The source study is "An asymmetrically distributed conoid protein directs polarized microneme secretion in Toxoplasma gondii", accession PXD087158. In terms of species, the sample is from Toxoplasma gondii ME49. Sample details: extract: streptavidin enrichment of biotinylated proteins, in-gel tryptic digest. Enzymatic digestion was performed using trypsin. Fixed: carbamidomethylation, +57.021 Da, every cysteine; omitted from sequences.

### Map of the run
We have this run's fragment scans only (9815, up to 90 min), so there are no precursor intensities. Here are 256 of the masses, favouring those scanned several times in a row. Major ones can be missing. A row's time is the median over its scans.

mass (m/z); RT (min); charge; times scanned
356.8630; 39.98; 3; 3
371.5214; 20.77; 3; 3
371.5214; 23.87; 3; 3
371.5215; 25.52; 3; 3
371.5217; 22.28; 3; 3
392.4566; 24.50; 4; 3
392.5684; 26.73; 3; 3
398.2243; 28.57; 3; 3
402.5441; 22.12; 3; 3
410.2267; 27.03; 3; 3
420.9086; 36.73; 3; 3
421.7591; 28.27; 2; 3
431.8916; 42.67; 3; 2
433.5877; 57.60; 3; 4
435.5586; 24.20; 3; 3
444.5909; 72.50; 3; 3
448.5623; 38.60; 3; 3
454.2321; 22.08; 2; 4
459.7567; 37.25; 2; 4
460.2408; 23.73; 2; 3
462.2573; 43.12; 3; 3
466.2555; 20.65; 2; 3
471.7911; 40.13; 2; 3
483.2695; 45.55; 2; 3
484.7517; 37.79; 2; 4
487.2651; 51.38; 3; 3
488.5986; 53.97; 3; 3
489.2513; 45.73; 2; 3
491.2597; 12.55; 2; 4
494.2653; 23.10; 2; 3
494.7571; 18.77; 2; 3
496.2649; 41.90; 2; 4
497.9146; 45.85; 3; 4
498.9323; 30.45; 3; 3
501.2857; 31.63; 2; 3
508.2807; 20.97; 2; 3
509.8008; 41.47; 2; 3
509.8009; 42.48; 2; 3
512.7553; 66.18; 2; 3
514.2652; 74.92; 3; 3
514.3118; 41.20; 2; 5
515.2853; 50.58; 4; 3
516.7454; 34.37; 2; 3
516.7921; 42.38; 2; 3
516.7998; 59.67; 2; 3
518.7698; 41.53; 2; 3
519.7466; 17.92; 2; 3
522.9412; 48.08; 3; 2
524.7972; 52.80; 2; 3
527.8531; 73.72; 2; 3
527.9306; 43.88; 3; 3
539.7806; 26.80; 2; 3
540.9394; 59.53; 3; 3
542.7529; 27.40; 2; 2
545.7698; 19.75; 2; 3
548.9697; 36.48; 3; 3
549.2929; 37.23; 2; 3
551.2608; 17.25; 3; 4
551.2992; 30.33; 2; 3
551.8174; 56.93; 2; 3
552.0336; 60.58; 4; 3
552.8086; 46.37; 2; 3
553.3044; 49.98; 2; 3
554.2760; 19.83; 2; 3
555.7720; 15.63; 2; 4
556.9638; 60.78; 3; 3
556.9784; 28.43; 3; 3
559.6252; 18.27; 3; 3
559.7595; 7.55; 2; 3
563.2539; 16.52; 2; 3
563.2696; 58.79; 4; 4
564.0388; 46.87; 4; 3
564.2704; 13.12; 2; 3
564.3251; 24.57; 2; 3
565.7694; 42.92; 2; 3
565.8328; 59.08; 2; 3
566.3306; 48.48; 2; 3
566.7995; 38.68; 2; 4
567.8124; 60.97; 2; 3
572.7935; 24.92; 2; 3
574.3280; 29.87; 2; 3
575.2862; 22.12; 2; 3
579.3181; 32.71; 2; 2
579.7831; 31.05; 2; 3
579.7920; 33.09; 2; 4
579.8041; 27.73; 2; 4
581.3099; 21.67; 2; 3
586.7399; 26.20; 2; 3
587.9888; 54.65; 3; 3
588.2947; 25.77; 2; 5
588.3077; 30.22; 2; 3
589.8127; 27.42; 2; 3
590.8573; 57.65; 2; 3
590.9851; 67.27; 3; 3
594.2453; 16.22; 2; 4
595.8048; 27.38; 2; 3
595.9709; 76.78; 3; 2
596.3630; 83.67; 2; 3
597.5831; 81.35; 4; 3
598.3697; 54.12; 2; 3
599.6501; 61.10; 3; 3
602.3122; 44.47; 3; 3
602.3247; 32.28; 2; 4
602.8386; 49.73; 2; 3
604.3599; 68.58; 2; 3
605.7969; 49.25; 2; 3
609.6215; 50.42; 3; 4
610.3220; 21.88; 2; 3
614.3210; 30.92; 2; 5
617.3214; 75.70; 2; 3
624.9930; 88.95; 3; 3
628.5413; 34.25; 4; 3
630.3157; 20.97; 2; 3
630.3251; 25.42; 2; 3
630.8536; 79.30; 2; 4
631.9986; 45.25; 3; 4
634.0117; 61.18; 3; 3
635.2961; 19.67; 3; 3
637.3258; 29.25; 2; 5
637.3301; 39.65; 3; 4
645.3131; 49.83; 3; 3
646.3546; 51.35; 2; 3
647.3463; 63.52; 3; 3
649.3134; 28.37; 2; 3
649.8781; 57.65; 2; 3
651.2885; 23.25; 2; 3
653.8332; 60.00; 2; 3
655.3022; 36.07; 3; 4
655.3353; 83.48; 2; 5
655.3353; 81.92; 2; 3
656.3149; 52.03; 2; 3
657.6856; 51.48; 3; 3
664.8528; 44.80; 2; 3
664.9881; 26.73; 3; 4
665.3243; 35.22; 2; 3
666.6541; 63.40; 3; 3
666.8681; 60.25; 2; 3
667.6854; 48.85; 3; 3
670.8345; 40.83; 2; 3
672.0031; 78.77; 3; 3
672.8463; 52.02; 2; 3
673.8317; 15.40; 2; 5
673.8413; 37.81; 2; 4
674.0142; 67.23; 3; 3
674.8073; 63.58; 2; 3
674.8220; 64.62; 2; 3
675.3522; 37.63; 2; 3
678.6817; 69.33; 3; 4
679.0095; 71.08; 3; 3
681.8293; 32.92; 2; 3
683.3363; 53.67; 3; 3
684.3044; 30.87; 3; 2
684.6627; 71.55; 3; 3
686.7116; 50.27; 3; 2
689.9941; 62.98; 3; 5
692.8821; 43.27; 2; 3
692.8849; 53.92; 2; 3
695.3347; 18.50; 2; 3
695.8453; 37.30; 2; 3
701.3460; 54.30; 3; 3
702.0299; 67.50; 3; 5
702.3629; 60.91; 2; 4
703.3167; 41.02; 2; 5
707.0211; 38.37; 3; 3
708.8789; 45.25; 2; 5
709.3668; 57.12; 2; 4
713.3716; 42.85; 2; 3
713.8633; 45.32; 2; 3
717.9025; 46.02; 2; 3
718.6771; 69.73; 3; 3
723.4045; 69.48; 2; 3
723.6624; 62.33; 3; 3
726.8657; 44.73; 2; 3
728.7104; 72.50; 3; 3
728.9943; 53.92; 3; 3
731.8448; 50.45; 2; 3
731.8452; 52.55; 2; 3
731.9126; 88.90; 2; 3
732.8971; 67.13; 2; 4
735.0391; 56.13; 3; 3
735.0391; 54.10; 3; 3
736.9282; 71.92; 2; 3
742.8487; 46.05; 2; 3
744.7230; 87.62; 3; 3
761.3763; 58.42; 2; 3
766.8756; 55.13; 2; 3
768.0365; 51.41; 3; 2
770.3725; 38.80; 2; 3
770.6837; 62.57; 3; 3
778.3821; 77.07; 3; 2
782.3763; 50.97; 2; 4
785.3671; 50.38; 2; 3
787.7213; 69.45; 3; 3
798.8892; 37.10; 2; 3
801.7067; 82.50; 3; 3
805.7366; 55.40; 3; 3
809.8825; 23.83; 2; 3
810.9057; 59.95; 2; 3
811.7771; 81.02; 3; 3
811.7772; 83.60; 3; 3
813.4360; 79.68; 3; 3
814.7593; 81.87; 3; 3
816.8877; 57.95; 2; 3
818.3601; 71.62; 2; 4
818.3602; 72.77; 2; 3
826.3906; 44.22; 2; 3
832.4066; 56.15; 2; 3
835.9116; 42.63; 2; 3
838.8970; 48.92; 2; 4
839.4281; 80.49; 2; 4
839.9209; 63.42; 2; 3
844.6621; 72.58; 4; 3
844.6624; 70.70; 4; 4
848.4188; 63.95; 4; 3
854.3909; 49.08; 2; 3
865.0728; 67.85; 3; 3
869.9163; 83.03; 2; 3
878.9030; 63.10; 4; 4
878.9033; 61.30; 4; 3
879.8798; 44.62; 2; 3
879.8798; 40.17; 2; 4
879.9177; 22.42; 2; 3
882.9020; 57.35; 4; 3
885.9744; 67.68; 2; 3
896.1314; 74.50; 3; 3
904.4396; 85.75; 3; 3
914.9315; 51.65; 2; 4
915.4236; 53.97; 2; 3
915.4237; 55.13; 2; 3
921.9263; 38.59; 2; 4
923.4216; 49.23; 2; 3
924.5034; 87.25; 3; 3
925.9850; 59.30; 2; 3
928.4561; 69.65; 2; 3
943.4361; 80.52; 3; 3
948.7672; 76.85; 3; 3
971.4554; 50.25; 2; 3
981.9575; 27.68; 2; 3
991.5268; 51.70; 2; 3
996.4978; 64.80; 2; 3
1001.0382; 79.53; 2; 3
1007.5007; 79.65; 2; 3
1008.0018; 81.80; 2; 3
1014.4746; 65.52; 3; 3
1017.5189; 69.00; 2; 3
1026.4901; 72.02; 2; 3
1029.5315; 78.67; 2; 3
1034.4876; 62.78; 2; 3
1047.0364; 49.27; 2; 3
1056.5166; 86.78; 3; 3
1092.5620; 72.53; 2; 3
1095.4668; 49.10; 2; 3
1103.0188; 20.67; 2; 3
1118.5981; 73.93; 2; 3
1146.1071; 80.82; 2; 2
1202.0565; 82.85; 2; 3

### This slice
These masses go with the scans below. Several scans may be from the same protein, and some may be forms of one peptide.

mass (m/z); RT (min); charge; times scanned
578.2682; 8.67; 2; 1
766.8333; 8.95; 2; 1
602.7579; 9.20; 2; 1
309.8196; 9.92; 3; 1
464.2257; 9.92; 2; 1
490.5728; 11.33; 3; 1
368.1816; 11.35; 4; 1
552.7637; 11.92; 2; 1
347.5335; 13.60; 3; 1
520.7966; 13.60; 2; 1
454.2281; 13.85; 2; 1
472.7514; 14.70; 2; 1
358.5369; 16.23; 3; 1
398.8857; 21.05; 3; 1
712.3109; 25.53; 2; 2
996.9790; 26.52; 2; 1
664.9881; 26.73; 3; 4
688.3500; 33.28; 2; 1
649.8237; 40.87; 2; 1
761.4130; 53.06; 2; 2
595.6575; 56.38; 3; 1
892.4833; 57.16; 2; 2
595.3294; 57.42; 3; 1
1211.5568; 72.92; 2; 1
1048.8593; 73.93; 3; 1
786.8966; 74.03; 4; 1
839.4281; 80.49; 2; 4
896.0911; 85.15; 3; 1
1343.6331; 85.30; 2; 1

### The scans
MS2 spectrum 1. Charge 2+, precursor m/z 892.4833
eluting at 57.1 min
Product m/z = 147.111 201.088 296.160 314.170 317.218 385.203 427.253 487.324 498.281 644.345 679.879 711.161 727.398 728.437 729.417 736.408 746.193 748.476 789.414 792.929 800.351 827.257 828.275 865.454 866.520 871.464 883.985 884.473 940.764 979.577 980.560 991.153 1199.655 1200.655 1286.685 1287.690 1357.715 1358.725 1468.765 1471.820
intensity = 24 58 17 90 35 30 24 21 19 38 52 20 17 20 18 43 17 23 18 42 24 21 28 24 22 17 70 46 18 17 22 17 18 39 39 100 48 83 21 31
Plausible peptides:
  EALLASGYNHLQGLGLK (90%)
Marked peaks: 147.111 y1 | 201.088 b2 | 296.160 b3-H2O | 314.170 b3 | 317.218 y3 | 427.253 b4 | 487.324 y5 | 727.398 y14-NH3^2 | 883.985 parent-NH3^2 | 979.577 y9 | 1199.655 y11 | 1286.685 y12 | 1357.715 y13

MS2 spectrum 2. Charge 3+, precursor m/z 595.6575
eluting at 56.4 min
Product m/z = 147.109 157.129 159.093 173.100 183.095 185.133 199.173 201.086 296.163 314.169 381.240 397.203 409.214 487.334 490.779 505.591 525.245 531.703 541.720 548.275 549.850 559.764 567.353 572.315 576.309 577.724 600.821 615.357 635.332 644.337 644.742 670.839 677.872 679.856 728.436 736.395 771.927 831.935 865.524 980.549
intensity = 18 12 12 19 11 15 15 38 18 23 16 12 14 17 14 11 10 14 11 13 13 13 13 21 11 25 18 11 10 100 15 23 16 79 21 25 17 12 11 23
Plausible peptides:
  EALLASGYN[+0.9840]HLQGLGLK (98%)
Marked peaks: 201.086 b2 | 296.163 b3-H2O | 314.169 b3 | 490.779 y9^2 | 572.315 y10^2 | 600.821 y11^2 | 635.332 y12-H2O^2 | 644.337 y12^2 | 679.856 y13^2 | 736.395 y14^2 | 865.524 y8 | 980.549 y9

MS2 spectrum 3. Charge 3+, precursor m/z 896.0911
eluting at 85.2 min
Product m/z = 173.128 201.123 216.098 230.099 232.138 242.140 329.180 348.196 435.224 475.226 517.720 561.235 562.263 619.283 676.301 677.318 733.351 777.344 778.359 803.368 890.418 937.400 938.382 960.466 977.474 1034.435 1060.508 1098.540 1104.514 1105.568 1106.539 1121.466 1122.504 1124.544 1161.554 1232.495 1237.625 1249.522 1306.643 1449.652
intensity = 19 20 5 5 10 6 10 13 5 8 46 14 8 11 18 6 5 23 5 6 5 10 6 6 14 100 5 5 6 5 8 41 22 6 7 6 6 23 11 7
Plausible peptides:
  SLFSGGPSPFFLSLQSPCTGGSGGEGR (99%)
Marked peaks: 173.128 a2 | 201.123 b2 | 216.098 internal QS | 232.138 y2 | 329.180 internal SLQ | 348.196 b3 | 435.224 b4 | 475.226 y5 | 517.720 y11^2 | 561.235 y12^2 | 562.263 y6 | 619.283 y7 | 676.301 y8 | 733.351 b8 | 777.344 y9 | 890.418 parent-NH3^3 | 977.474 b10 | 1034.435 y11 | 1060.508 y21-H2O^2 | 1106.539 b11-H2O | 1121.466 y12 | 1124.544 b11 | 1232.495 y13-NH3 | 1237.625 b12 | 1249.522 y13 | 1306.643 b13-H2O | 1449.652 y15

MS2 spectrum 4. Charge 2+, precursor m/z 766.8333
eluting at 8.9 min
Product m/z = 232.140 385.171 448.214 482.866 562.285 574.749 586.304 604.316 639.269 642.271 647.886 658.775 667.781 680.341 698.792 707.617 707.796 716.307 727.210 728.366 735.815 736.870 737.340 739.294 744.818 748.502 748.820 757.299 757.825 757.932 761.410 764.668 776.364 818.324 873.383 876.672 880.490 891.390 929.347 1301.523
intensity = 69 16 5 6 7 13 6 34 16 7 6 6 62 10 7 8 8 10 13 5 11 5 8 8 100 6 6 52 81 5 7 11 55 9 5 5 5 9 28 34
Plausible peptides:
  TPGEAGEN[+0.9840]GDTRDGR (99%)
Marked peaks: 232.140 y2 | 385.171 b4 | 574.749 y11^2 | 586.304 y5-H2O | 604.316 y5 | 639.269 y12^2 | 642.271 b7 | 658.775 y13-H2O^2 | 667.781 y13^2 | 707.796 y14-NH3^2 | 716.307 y14^2 | 739.294 b8-H2O | 757.299 b8 | 757.825 parent-H2O^2 | 776.364 y7 | 873.383 y8-H2O | 891.390 y8 | 929.347 b10 | 1301.523 b13

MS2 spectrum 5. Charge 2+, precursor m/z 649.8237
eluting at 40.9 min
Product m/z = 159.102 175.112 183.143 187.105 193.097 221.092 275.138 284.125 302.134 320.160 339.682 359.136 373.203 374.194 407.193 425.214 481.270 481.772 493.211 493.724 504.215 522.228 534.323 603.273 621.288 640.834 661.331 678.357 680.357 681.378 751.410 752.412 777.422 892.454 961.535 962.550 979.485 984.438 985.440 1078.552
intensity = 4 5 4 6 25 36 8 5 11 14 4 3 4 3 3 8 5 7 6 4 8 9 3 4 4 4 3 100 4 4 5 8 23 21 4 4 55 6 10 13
Plausible peptides:
  GYVSDVPGVSYR (99%)
Marked peaks: 193.097 a2 | 221.092 b2 | 284.125 internal VSD-H2O | 302.134 internal VSD | 320.160 b3 | 339.682 y6^2 | 407.193 b4 | 425.214 y3 | 603.273 b6-H2O | 621.288 b6 | 661.331 y6-NH3 | 678.357 y6 | 777.422 y7 | 892.454 y8 | 979.485 y9 | 1078.552 y10

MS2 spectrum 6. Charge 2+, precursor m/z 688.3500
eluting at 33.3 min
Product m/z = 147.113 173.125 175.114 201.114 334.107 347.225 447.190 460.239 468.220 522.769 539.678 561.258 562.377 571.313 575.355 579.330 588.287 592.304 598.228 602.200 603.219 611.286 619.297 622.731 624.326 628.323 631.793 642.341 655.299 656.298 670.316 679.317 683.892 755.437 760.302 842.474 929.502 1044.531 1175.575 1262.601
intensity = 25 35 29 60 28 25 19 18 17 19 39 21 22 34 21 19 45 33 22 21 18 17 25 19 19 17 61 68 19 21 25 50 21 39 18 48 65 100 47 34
Plausible peptides:
  LSMDSSLASHSLK (99%)
Marked peaks: 147.113 y1 | 334.107 internal SMD | 347.225 y3 | 447.190 b4 | 522.769 y10^2 | 571.313 y5 | 588.287 y11^2 | 631.793 y12^2 | 755.437 y7 | 842.474 y8 | 929.502 y9 | 1044.531 y10 | 1175.575 y11 | 1262.601 y12

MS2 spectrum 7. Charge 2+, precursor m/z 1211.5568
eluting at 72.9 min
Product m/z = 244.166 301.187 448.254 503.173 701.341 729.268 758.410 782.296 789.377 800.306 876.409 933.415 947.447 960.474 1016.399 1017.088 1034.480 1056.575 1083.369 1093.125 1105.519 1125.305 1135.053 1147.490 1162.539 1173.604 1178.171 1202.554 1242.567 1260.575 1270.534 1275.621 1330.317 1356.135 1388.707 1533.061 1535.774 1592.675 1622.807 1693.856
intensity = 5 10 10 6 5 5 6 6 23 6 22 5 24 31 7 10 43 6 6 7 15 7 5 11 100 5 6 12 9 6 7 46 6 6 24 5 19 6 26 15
Plausible peptides:
  GSGDDAPEASFLLGASASPEDFGPK (99%)
Marked peaks: 244.166 y2 | 301.187 y3 | 448.254 y4 | 503.173 b6 | 729.268 b8 | 782.296 b9-H2O | 789.377 y7 | 800.306 b9 | 876.409 y8 | 947.447 y9 | 960.474 y19^2 | 1016.399 b11-H2O | 1034.480 y10 | 1105.519 y11 | 1147.490 b12 | 1162.539 y12 | 1202.554 parent-H2O^2 | 1242.567 b13-H2O | 1260.575 b13 | 1275.621 y13 | 1388.707 y14 | 1535.774 y15 | 1622.807 y16 | 1693.856 y17

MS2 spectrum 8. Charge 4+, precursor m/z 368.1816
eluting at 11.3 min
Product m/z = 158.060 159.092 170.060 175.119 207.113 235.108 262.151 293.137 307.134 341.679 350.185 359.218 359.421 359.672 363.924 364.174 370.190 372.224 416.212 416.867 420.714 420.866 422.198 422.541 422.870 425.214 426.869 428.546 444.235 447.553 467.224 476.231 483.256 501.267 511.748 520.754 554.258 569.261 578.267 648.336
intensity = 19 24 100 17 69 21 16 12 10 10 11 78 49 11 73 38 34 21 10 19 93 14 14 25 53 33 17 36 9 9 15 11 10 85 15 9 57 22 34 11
Plausible peptides:
  WKDAETGKEYSR (99%)
Marked peaks: 159.092 immonium W | 175.119 y1 | 262.151 y2 | 307.134 b5-NH3^2 | 341.679 y5^2 | 363.924 parent-NH3^4 | 364.174 parent-NH3^4 13C | 370.190 y6^2 | 416.212 internal ETGK | 420.714 y7^2 | 425.214 y3 | 428.546 y11^3 | 476.231 y8-H2O^2 | 511.748 y9-H2O^2 | 520.754 y9^2 | 554.258 y4 | 569.261 y10-H2O^2 | 578.267 y10^2

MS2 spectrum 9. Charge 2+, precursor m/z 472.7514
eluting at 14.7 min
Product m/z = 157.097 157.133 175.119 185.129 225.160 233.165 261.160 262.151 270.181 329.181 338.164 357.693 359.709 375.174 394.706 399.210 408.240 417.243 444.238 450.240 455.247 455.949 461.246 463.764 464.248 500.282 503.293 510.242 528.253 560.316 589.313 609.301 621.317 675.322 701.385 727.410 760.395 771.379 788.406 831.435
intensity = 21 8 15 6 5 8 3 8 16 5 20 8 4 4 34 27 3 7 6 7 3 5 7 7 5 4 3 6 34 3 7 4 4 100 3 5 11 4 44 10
Plausible peptides:
  GVIFEHSR (99%)
Marked peaks: 157.097 b2 | 175.119 y1 | 233.165 internal IF-CO | 261.160 internal IF | 262.151 y2 | 270.181 b3 | 338.164 y5^2 | 394.706 y6^2 | 399.210 y3 | 444.238 y7^2 | 510.242 y4-H2O | 528.253 y4 | 675.322 y5 | 771.379 y6-NH3 | 788.406 y6

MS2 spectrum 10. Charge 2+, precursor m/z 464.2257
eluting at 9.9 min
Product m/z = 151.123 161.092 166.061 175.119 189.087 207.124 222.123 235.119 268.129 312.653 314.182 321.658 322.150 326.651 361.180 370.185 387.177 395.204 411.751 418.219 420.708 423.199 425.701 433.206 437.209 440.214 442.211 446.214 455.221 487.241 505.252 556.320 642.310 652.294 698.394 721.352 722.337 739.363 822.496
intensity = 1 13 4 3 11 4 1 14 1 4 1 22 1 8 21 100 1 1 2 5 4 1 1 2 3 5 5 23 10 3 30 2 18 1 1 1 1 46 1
Plausible peptides:
  STPHSGWR (99%)
Marked peaks: 161.092 a2 | 175.119 y1 | 189.087 b2 | 207.124 internal PH-CO | 235.119 internal PH | 268.129 b3-H2O | 312.653 y5-H2O^2 | 321.658 y5^2 | 322.150 internal PHS | 361.180 y6-H2O^2 | 370.185 y6^2 | 395.204 a4 | 418.219 y3 | 420.708 y7^2 | 423.199 b4 | 455.221 parent-H2O^2 | 487.241 y4-H2O | 505.252 y4 | 642.310 y5 | 721.352 y6-H2O | 722.337 y6-NH3 | 739.363 y6

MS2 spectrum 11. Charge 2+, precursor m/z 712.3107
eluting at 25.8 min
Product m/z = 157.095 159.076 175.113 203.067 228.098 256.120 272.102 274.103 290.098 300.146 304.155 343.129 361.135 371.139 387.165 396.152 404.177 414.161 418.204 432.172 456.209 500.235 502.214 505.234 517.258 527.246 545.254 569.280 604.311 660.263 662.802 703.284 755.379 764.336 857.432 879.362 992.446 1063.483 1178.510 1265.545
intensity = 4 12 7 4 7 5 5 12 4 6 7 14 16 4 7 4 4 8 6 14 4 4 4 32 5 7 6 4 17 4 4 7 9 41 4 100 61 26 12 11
Plausible peptides:
  ASSDALDCVSNER (99%)
Marked peaks: 159.076 b2 | 203.067 internal SD | 228.098 b3-H2O | 274.103 internal SDA | 290.098 internal SSD | 361.135 b4 | 404.177 a5 | 414.161 b5-H2O | 418.204 y3 | 432.172 b5 | 505.234 y4 | 517.258 a6 | 527.246 b6-H2O | 545.254 b6 | 764.336 y6 | 879.362 y7 | 992.446 y8 | 1063.483 y9 | 1178.510 y10 | 1265.545 y11

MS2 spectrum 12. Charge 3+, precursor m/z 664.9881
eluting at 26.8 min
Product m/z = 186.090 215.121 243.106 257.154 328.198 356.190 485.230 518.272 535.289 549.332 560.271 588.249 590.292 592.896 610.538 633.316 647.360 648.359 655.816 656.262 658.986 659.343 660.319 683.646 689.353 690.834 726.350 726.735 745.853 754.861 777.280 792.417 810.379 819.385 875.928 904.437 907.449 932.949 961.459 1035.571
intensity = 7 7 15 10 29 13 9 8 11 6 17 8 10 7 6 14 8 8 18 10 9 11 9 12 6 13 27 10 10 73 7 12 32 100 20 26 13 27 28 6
Plausible peptides:
  AGGGLEGADTEKDGSLSSSVR (99%)
Marked peaks: 186.090 b3 | 243.106 b4 | 328.198 a5 | 356.190 b5 | 485.230 b6 | 518.272 y10^2 | 535.289 y5 | 633.316 y12^2 | 648.359 y6 | 658.986 parent-H2O^3 | 690.834 y13^2 | 726.350 y14^2 | 745.853 y15-H2O^2 | 754.861 y15^2 | 792.417 y8 | 810.379 y16-H2O^2 | 819.385 y16^2 | 875.928 y17^2 | 904.437 y18^2 | 907.449 y9 | 932.949 y19^2 | 961.459 y20^2

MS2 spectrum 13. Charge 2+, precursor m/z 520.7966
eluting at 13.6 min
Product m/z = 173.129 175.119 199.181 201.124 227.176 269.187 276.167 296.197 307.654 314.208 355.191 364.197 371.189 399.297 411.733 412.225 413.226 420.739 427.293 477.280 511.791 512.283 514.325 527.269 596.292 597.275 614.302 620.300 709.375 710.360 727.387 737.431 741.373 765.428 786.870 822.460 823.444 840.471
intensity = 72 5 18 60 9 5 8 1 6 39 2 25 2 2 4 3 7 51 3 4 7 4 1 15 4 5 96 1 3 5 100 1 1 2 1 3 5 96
Plausible peptides:
  SIIISNHTR (99%)
Marked peaks: 173.129 a2 | 175.119 y1 | 199.181 internal II-CO | 201.124 b2 | 227.176 internal II | 276.167 y2 | 296.197 b3-H2O | 307.654 y5^2 | 314.208 b3 | 355.191 y6-H2O^2 | 364.197 y6^2 | 399.297 a4 | 411.733 y7-H2O^2 | 412.225 y7-NH3^2 | 413.226 y3 | 420.739 y7^2 | 427.293 b4 | 477.280 y8^2 | 511.791 parent-H2O^2 | 512.283 parent-NH3^2 | 514.325 b5 | 527.269 y4 | 596.292 y5-H2O | 597.275 y5-NH3 | 614.302 y5 | 709.375 y6-H2O | 710.360 y6-NH3 | 727.387 y6 | 737.431 a7 | 765.428 b7 | 822.460 y7-H2O | 823.444 y7-NH3 | 840.471 y7

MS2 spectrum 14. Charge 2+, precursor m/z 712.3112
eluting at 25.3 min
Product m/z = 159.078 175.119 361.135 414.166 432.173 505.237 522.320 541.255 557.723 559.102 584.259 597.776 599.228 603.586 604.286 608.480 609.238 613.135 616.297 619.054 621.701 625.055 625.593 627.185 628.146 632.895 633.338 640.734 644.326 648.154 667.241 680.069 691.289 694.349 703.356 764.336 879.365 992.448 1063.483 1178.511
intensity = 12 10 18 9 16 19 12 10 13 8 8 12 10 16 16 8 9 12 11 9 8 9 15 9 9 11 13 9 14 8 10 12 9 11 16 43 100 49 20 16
The same precursor as scan 11. The peaks in common include that scan's b4, b5, y4, y6, y7, y8, y9 and y10.
Plausible peptides:
  ASSDALDCVSNER (99%)
Marked peaks: 159.078 b2 | 175.119 y1 | 361.135 b4 | 414.166 b5-H2O | 432.173 b5 | 505.237 y4 | 764.336 y6 | 879.365 y7 | 992.448 y8 | 1063.483 y9 | 1178.511 y10

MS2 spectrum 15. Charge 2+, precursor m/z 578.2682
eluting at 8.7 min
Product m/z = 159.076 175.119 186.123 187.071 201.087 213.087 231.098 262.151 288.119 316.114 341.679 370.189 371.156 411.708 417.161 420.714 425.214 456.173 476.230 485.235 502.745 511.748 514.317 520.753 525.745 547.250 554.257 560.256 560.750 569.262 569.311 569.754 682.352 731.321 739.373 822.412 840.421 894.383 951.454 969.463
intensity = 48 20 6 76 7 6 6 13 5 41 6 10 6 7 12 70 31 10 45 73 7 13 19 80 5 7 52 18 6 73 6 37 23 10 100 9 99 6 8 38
Relative to scan 8, this peptide measures about 314.18 Da lighter. The peaks in common include that scan's y1, y2, y3, y4, y5^2, y6^2, y7^2 and y9^2.
Plausible peptides:
  DAETGKEYSR (99%)
Marked peaks: 159.076 a2 | 175.119 y1 | 186.123 internal GK | 187.071 b2 | 201.087 internal AE | 213.087 internal ET-H2O | 231.098 internal ET | 262.151 y2 | 288.119 a3 | 316.114 b3 | 341.679 y5^2 | 370.189 y6^2 | 411.708 y7-H2O^2 | 417.161 b4 | 420.714 y7^2 | 425.214 y3 | 456.173 b5-H2O | 476.230 y8-H2O^2 | 485.235 y8^2 | 511.748 y9-H2O^2 | 520.753 y9^2 | 554.257 y4 | 569.262 parent-H2O^2 | 569.754 parent-NH3^2 | 682.352 y5 | 731.321 b7 | 739.373 y6 | 822.412 y7-H2O | 840.421 y7 | 894.383 b8 | 951.454 y8-H2O | 969.463 y8

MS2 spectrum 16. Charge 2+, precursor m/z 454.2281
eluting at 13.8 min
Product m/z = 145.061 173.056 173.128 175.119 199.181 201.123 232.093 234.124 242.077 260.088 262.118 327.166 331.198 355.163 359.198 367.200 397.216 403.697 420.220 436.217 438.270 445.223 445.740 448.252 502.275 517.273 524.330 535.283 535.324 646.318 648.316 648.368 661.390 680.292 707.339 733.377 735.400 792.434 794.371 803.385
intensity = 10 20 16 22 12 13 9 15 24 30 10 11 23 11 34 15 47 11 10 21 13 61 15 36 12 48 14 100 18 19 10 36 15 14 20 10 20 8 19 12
Plausible peptides:
  DGSLSSSVR (99%)
Marked peaks: 145.061 a2 | 173.056 b2 | 173.128 internal SL-CO | 175.119 y1 | 201.123 internal SL | 232.093 a3 | 242.077 b3-H2O | 260.088 b3 | 355.163 b4-H2O | 359.198 y7-H2O^2 | 445.223 parent-H2O^2 | 448.252 y4 | 517.273 y5-H2O | 535.283 y5 | 648.368 y6 | 735.400 y7

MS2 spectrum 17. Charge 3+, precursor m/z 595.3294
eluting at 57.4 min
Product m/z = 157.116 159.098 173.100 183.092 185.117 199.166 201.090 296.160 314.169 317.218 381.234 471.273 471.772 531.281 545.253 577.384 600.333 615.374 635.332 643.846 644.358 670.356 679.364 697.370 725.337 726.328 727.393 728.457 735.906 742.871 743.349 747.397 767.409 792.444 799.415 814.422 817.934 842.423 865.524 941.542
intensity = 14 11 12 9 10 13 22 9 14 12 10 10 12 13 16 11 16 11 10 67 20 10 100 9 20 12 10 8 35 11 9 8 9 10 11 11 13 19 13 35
The same neutral mass as scan 1, in a different charge state and at about the same time. Shared peaks include that scan's b2, b3 and y3.
Plausible peptides:
  EALLASGYNHLQGLGLK (99%)
Marked peaks: 201.090 b2 | 296.160 b3-H2O | 314.169 b3 | 317.218 y3 | 600.333 y11^2 | 615.374 y6 | 635.332 y12-NH3^2 | 643.846 y12^2 | 670.356 y13-H2O^2 | 679.364 y13^2 | 727.393 y14-NH3^2 | 728.457 y7 | 735.906 y14^2 | 792.444 y15^2 | 865.524 y8
Another precursor seems to contribute: RDLCPTVPSLIELNR (3+, m/z 594.99): 545.253 b4 | 743.349 b6 | 842.423 b7 | 941.542 y8

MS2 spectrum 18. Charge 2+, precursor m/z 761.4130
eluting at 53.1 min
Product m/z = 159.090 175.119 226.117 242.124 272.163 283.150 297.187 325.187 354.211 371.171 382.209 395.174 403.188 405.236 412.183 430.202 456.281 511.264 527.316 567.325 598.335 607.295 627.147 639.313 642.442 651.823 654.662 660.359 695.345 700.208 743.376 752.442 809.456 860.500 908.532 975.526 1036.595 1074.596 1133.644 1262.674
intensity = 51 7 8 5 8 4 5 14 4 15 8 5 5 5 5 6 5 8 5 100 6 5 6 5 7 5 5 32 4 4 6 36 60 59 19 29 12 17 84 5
Plausible peptides:
  TTWPGAVGPGAALAPR (90%)
Marked peaks: 159.090 immonium W | 175.119 y1 | 226.117 internal PGA | 325.187 internal PGAV | 371.171 b3-H2O | 382.209 internal PGAVG | 405.236 y9^2 | 567.325 y13^2 | 660.359 y14^2 | 695.345 b7-H2O | 752.442 y8 | 809.456 y9 | 908.532 y10 | 1036.595 y12 | 1133.644 y13

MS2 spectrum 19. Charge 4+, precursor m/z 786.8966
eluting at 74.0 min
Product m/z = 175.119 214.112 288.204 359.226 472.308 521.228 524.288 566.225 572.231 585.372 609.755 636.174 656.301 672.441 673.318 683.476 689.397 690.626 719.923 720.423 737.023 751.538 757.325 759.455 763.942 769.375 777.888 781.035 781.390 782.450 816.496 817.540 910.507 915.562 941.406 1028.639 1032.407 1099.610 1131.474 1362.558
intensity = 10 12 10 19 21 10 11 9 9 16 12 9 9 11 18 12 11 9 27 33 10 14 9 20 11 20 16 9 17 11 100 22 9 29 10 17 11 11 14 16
Plausible peptides:
  AAAPSSGAGDSCVSSGVSASPGGAGALVGSSLLALR (90%)
Marked peaks: 175.119 y1 | 288.204 y2 | 672.441 y6 | 719.923 y16^2 | 720.423 y16^2 13C | 816.496 y8 | 915.562 y9 | 1028.639 y10 | 1032.407 b12 | 1131.474 b13 | 1362.558 b16

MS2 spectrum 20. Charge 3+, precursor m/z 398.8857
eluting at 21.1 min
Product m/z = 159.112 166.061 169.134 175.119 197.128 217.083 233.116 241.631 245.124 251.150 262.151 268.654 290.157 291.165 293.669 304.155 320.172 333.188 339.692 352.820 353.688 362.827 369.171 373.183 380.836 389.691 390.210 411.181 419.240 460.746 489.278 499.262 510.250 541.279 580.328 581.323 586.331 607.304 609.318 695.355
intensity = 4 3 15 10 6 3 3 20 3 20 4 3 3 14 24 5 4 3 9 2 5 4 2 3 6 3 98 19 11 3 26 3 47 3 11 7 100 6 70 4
Plausible peptides:
  LHCVVPVGASR (99%)
Marked peaks: 169.134 internal VP-CO | 175.119 y1 | 197.128 internal VP | 245.124 y2-NH3 | 251.150 b2 | 262.151 y2 | 293.669 y6^2 | 333.188 y3 | 353.688 b6^2 | 373.183 y4-NH3 | 390.210 y4 | 411.181 b3 | 489.278 y5 | 510.250 b4 | 541.279 y10^2 | 581.323 a5 | 586.331 y6 | 609.318 b5

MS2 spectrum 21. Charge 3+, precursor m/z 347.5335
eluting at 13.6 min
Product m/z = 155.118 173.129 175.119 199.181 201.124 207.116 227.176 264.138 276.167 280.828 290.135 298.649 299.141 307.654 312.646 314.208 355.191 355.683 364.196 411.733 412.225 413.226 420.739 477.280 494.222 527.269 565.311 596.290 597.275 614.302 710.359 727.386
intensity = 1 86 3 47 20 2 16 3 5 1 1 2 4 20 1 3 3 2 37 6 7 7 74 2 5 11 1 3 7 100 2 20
The same neutral mass as scan 13, in a different charge state and at about the same time. Shared peaks include scan 13's y3, y4, y5, y5^2, y6, y6^2, y7^2 and y8^2.
Plausible peptides:
  SIIISNHTR (99%)
Marked peaks: 173.129 a2 | 175.119 y1 | 199.181 internal II-CO | 201.124 b2 | 207.116 y3^2 | 227.176 internal II | 264.138 y4^2 | 276.167 y2 | 280.828 y7^3 | 298.649 y5-H2O^2 | 299.141 y5-NH3^2 | 307.654 y5^2 | 314.208 b3 | 355.191 y6-H2O^2 | 355.683 y6-NH3^2 | 364.196 y6^2 | 411.733 y7-H2O^2 | 412.225 y7-NH3^2 | 413.226 y3 | 420.739 y7^2 | 477.280 y8^2 | 527.269 y4 | 596.290 y5-H2O | 597.275 y5-NH3 | 614.302 y5 | 710.359 y6-NH3 | 727.386 y6

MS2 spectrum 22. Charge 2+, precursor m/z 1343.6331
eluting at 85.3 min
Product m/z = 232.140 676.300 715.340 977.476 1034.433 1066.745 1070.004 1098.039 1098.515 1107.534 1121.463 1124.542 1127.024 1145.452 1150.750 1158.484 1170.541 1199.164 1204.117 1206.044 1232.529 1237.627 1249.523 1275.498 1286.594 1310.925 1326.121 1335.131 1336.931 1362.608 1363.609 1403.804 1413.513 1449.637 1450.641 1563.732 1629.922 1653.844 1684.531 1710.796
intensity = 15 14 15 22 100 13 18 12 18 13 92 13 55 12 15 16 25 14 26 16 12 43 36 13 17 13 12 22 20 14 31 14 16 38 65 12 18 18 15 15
The same neutral mass as scan 3, in a different charge state and at about the same time. Recurring here: that scan's b11, b12, y2, y8, y11, y12, y13 and y15.
Plausible peptides:
  SLFSGGPSPFFLSLQSPCTGGSGGEGR (90%)
Marked peaks: 232.140 y2 | 676.300 y8 | 715.340 b8-H2O | 977.476 b10 | 1034.433 y11 | 1121.463 y12 | 1124.542 b11 | 1237.627 b12 | 1249.523 y13 | 1335.131 parent-NH3^2 | 1362.608 y14 | 1449.637 y15 | 1450.641 y15 13C

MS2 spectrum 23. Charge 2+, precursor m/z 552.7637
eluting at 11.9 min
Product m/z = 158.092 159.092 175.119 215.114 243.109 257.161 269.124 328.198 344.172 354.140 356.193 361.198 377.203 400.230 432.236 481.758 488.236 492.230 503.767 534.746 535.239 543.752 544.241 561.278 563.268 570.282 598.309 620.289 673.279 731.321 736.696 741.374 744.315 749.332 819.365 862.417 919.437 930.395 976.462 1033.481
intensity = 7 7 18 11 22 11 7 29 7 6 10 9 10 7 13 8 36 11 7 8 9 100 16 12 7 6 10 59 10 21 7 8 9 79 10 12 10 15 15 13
Plausible peptides:
  AGGGLEGADTEK (99%)
Marked peaks: 158.092 a3 | 215.114 a4 | 243.109 b4 | 328.198 a5 | 356.193 b5 | 377.203 y3 | 492.230 y4 | 543.752 parent-H2O^2 | 563.268 y5 | 620.289 y6 | 731.321 y7-H2O | 749.332 y7 | 862.417 y8 | 919.437 y9 | 976.462 y10 | 1033.481 y11

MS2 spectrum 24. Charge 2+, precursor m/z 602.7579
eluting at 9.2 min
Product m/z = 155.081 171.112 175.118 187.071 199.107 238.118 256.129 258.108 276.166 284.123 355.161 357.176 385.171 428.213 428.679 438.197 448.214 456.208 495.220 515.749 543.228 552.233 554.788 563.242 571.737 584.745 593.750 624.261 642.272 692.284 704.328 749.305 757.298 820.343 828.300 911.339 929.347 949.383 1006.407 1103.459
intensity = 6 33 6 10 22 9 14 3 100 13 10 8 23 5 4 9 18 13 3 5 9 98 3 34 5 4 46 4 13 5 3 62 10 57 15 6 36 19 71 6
Relative to scan 4, the neutral mass is about 328.15 Da lighter. Shared peaks include that scan's b4, b7, b8 and b10. Shifted by that mass, divided by the ion's charge: that scan's y5 to 276.166 (y2 here), y7 to 448.214 (y4 here), y8 to 563.242 (y5 here), y14^2 to 552.233 (y11^2 here).
Plausible peptides:
  TPGEAGEN[+0.9840]GDTR (99%)
Marked peaks: 155.081 internal PG | 171.112 a2 | 175.118 y1 | 187.071 internal GE | 199.107 b2 | 238.118 b3-H2O | 256.129 b3 | 258.108 internal GEA | 276.166 y2 | 284.123 internal PGE | 355.161 internal PGEA | 357.176 a4 | 385.171 b4 | 428.213 a5 | 438.197 b5-H2O | 448.214 y4 | 456.208 b5 | 495.220 b6-H2O | 543.228 y11-H2O^2 | 552.233 y11^2 | 563.242 y5 | 593.750 parent-H2O^2 | 624.261 b7-H2O | 642.272 b7 | 692.284 y6 | 749.305 y7 | 757.298 b8 | 820.343 y8 | 911.339 b10-H2O | 929.347 b10 | 949.383 y9 | 1006.407 y10 | 1103.459 y11

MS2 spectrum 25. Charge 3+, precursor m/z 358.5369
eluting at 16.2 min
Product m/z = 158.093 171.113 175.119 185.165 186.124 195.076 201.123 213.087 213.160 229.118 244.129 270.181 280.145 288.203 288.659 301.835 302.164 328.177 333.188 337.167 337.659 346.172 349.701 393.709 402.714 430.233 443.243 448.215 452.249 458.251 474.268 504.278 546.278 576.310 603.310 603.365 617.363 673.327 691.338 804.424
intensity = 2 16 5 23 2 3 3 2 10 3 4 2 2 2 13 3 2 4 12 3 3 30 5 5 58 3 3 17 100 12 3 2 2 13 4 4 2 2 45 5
Plausible peptides:
  GLVIDKDTGR (99%)
Marked peaks: 158.093 y1-NH3 | 171.113 b2 | 175.119 y1 | 185.165 internal LV-CO | 201.123 internal ID-CO | 213.160 internal LV | 229.118 internal ID | 244.129 internal DK | 270.181 b3 | 280.145 y5-NH3^2 | 288.659 y5^2 | 301.835 y8^3 | 333.188 y3 | 337.167 y6-H2O^2 | 337.659 y6-NH3^2 | 346.172 y6^2 | 393.709 y7-H2O^2 | 402.714 y7^2 | 443.243 y8-H2O^2 | 448.215 y4 | 452.249 y8^2 | 576.310 y5 | 673.327 y6-H2O | 691.338 y6 | 804.424 y7

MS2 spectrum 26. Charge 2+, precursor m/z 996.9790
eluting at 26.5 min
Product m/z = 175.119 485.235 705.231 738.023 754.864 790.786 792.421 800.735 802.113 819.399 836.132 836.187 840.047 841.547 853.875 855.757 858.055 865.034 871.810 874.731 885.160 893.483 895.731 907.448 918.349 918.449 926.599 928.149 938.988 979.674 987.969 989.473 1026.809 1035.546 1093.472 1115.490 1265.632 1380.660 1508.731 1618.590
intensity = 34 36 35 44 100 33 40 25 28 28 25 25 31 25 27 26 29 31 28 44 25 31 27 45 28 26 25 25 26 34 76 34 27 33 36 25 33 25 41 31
Same neutral mass as scan 12, in a different charge state and at about the same time. The peaks in common include scan 12's b6, y8, y9 and y15^2.
Plausible peptides:
  AGGGLEGADTEKDGSLSSSVR (90%)
Marked peaks: 175.119 y1 | 485.235 b6 | 754.864 y15^2 | 792.421 y8 | 907.448 y9 | 987.969 parent-H2O^2 | 1035.546 y10 | 1265.632 y12 | 1380.660 y13 | 1508.731 y15

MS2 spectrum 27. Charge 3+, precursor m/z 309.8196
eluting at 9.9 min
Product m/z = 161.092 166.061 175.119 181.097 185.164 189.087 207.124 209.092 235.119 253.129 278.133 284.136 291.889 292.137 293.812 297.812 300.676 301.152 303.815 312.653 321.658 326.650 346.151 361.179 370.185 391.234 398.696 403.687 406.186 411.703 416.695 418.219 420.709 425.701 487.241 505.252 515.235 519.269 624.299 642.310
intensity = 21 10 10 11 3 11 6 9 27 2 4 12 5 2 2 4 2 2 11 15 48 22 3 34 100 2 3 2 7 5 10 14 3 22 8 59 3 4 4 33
Same neutral mass as scan 10, in a different charge state and at about the same time. Recurring here: scan 10's b2, y1, y3, y4, y5, y5^2, y6^2 and y7^2.
Plausible peptides:
  STPHSGWR (99%)
Marked peaks: 161.092 a2 | 175.119 y1 | 189.087 b2 | 207.124 internal PH-CO | 235.119 internal PH | 253.129 y4^2 | 303.815 parent-H2O^3 | 312.653 y5-H2O^2 | 321.658 y5^2 | 361.179 y6-H2O^2 | 370.185 y6^2 | 411.703 y7-H2O^2 | 418.219 y3 | 420.709 y7^2 | 487.241 y4-H2O | 505.252 y4 | 624.299 y5-H2O | 642.310 y5

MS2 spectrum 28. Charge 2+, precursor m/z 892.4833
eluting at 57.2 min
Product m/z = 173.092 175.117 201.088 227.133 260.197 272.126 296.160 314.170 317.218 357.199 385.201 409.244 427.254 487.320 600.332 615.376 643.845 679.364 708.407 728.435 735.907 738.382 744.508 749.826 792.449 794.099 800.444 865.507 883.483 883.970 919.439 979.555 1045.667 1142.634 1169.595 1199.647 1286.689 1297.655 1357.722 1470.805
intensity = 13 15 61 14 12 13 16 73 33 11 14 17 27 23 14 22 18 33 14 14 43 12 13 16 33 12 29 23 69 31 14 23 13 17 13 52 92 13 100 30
Same precursor as scan 1 and at about the same time. Recurring here: scan 1's b3, b4, y3, y5, y9, y11, y12 and y13.
Plausible peptides:
  EALLASGYNHLQGLGLK (90%)
Marked peaks: 173.092 a2 | 201.088 b2 | 260.197 y2 | 296.160 b3-H2O | 314.170 b3 | 317.218 y3 | 409.244 b4-H2O | 427.254 b4 | 487.320 y5 | 600.332 y11^2 | 615.376 y6 | 643.845 y12^2 | 679.364 y13^2 | 735.907 y14^2 | 792.449 y15^2 | 883.483 parent-H2O^2 | 883.970 parent-NH3^2 | 919.439 b9 | 979.555 y9 | 1142.634 y10 | 1169.595 b11 | 1199.647 y11 | 1286.689 y12 | 1297.655 b12 | 1357.722 y13 | 1470.805 y14

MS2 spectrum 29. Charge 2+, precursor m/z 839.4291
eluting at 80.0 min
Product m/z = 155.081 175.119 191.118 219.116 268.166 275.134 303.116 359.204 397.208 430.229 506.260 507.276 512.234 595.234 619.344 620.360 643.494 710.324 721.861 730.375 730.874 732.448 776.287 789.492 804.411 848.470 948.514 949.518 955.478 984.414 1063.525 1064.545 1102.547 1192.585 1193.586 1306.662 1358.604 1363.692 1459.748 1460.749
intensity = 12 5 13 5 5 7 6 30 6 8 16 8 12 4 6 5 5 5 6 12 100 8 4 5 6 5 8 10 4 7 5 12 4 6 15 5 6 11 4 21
Plausible peptides:
  AFPGLEDTDLLFPSR (99%)
Marked peaks: 175.119 y1 | 191.118 a2 | 219.116 b2 | 268.166 internal PGL | 359.204 y3 | 397.208 internal PGLE | 512.234 internal PGLED | 721.861 y13-NH3^2 | 730.375 y13^2 | 732.448 y6 | 948.514 y8 | 1192.585 y10 | 1459.748 y13

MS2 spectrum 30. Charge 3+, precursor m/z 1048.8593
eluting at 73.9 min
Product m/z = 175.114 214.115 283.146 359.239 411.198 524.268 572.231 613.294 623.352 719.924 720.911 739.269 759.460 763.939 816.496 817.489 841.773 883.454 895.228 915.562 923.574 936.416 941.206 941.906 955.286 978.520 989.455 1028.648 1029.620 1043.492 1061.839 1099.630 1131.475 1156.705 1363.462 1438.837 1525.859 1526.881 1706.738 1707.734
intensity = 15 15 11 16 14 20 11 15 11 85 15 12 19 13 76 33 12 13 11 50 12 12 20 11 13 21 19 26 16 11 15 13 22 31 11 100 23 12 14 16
Same neutral mass as scan 19, in a different charge state and at about the same time. Shared peaks include that scan's b13, y8, y9, y10 and y16^2.
Plausible peptides:
  AAAPSSGAGDSCVSSGVSASPGGAGALVGSSLLALR (90%)
Marked peaks: 214.115 b3 | 359.239 y3 | 411.198 internal PGGAGA | 613.294 b8 | 719.924 y16^2 | 816.496 y8 | 915.562 y9 | 1028.648 y10 | 1131.475 b13 | 1156.705 y12 | 1438.837 y16 | 1525.859 y17 | 1706.738 b20 | 1707.734 b20 13C

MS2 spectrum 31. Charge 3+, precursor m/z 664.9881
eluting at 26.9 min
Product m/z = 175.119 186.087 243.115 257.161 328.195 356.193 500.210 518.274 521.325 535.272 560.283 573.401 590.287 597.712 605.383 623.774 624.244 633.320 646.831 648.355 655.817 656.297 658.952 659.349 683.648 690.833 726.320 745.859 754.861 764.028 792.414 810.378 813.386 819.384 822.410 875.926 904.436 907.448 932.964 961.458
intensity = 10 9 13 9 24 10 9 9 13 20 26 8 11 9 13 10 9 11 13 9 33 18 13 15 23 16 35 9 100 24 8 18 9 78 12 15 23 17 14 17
Same precursor as scan 12 and at about the same time. Recurring here: scan 12's y10^2, y12^2, y13^2, y15^2, y16^2, y17^2, y18^2 and y20^2.
Plausible peptides:
  AGGGLEGADTEKDGSLSSSVR (99%)
Marked peaks: 175.119 y1 | 186.087 b3 | 257.161 y2-NH3 | 328.195 a5 | 356.193 b5 | 518.274 y10^2 | 633.320 y12^2 | 690.833 y13^2 | 745.859 y15-H2O^2 | 754.861 y15^2 | 792.414 y8 | 810.378 y16-H2O^2 | 819.384 y16^2 | 875.926 y17^2 | 904.436 y18^2 | 907.448 y9 | 961.458 y20^2

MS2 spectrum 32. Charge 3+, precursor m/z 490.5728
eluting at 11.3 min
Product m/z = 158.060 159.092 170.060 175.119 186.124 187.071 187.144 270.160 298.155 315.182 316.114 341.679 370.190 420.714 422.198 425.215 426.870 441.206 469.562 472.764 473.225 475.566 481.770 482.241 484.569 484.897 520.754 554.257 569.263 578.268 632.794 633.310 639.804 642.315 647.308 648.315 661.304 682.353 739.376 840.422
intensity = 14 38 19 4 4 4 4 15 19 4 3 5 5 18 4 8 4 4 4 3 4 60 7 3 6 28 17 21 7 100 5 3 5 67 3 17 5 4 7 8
Same neutral mass as scan 8, at another charge and at about the same time. Shared peaks include scan 8's y1, y3, y4, y5^2, y6^2, y7^2, y9^2 and y10^2.
Plausible peptides:
  WKDAETGKEYSR (99%)
Marked peaks: 159.092 immonium W | 175.119 y1 | 186.124 internal GK | 187.071 internal DA | 298.155 b2-NH3 | 315.182 b2 | 316.114 internal DAE | 341.679 y5^2 | 370.190 y6^2 | 420.714 y7^2 | 425.215 y3 | 484.569 parent-H2O^3 | 484.897 parent-NH3^3 | 520.754 y9^2 | 554.257 y4 | 569.263 y10-H2O^2 | 578.268 y10^2 | 633.310 y11-H2O^2 | 642.315 y11^2 | 682.353 y5 | 739.376 y6 | 840.422 y7

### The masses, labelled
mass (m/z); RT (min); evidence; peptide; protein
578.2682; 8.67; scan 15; DAETGKEYSR; AP2XI2
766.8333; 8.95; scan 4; TPGEAGEN[+0.9840]GDTRDGR; AP2XI2
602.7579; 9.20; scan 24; TPGEAGEN[+0.9840]GDTR; AP2XI2
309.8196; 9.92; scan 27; STPHSGWR; AP2XI2
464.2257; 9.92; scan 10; STPHSGWR; AP2XI2
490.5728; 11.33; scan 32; WKDAETGKEYSR; AP2XI2
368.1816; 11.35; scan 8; WKDAETGKEYSR; AP2XI2
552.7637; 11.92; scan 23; AGGGLEGADTEK; AP2XI2
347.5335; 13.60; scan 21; SIIISNHTR; AP2XI2
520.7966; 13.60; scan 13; SIIISNHTR; AP2XI2
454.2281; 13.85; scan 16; DGSLSSSVR; AP2XI2
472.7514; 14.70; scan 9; GVIFEHSR; AP2XI2
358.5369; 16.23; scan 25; GLVIDKDTGR; AP2XI2
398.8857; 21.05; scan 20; LHCVVPVGASR; AP2XI2
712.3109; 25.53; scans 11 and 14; ASSDALDCVSNER; AP2XI2
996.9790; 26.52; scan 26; AGGGLEGADTEKDGSLSSSVR; AP2XI2
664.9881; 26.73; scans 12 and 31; AGGGLEGADTEKDGSLSSSVR; AP2XI2
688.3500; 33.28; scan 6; LSMDSSLASHSLK; AP2XI2
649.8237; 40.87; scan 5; GYVSDVPGVSYR; AP2XI2
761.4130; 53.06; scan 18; TTWPGAVGPGAALAPR; AP2XI2
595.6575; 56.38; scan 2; EALLASGYN[+0.9840]HLQGLGLK; AP2XI2
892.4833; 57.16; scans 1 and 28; EALLASGYNHLQGLGLK; AP2XI2
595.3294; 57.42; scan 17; EALLASGYNHLQGLGLK; AP2XI2
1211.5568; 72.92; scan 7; GSGDDAPEASFLLGASASPEDFGPK; AP2XI2
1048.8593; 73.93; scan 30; AAAPSSGAGDSCVSSGVSASPGGAGALVGSSLLALR; AP2XI2
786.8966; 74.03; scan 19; AAAPSSGAGDSCVSSGVSASPGGAGALVGSSLLALR; AP2XI2
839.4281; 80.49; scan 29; AFPGLEDTDLLFPSR; AP2XI2
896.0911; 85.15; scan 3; SLFSGGPSPFFLSLQSPCTGGSGGEGR; AP2XI2
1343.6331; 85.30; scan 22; SLFSGGPSPFFLSLQSPCTGGSGGEGR; AP2XI2

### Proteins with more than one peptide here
- Scans 1, 2, 3, 4, 5, 6, 7, 8, 9, 10, 11, 12, 13, 14, 15, 16, 17, 18, 19, 20, 21, 22, 23, 24, 25, 26, 27, 28, 29, 30, 31 and 32: 21 peptides of AP2 domain transcription factor AP2XI-2 (AP2XI2, A0A125YJB8). These scans cover residues 1512-1541, 1550-1564, 1596-1622, 1626-1660, 1663-1674, 1702-1710, 1760-1795, 1841-1892, 1898-1910, 1938-1966 and 1971-1980 of its 2243 residues.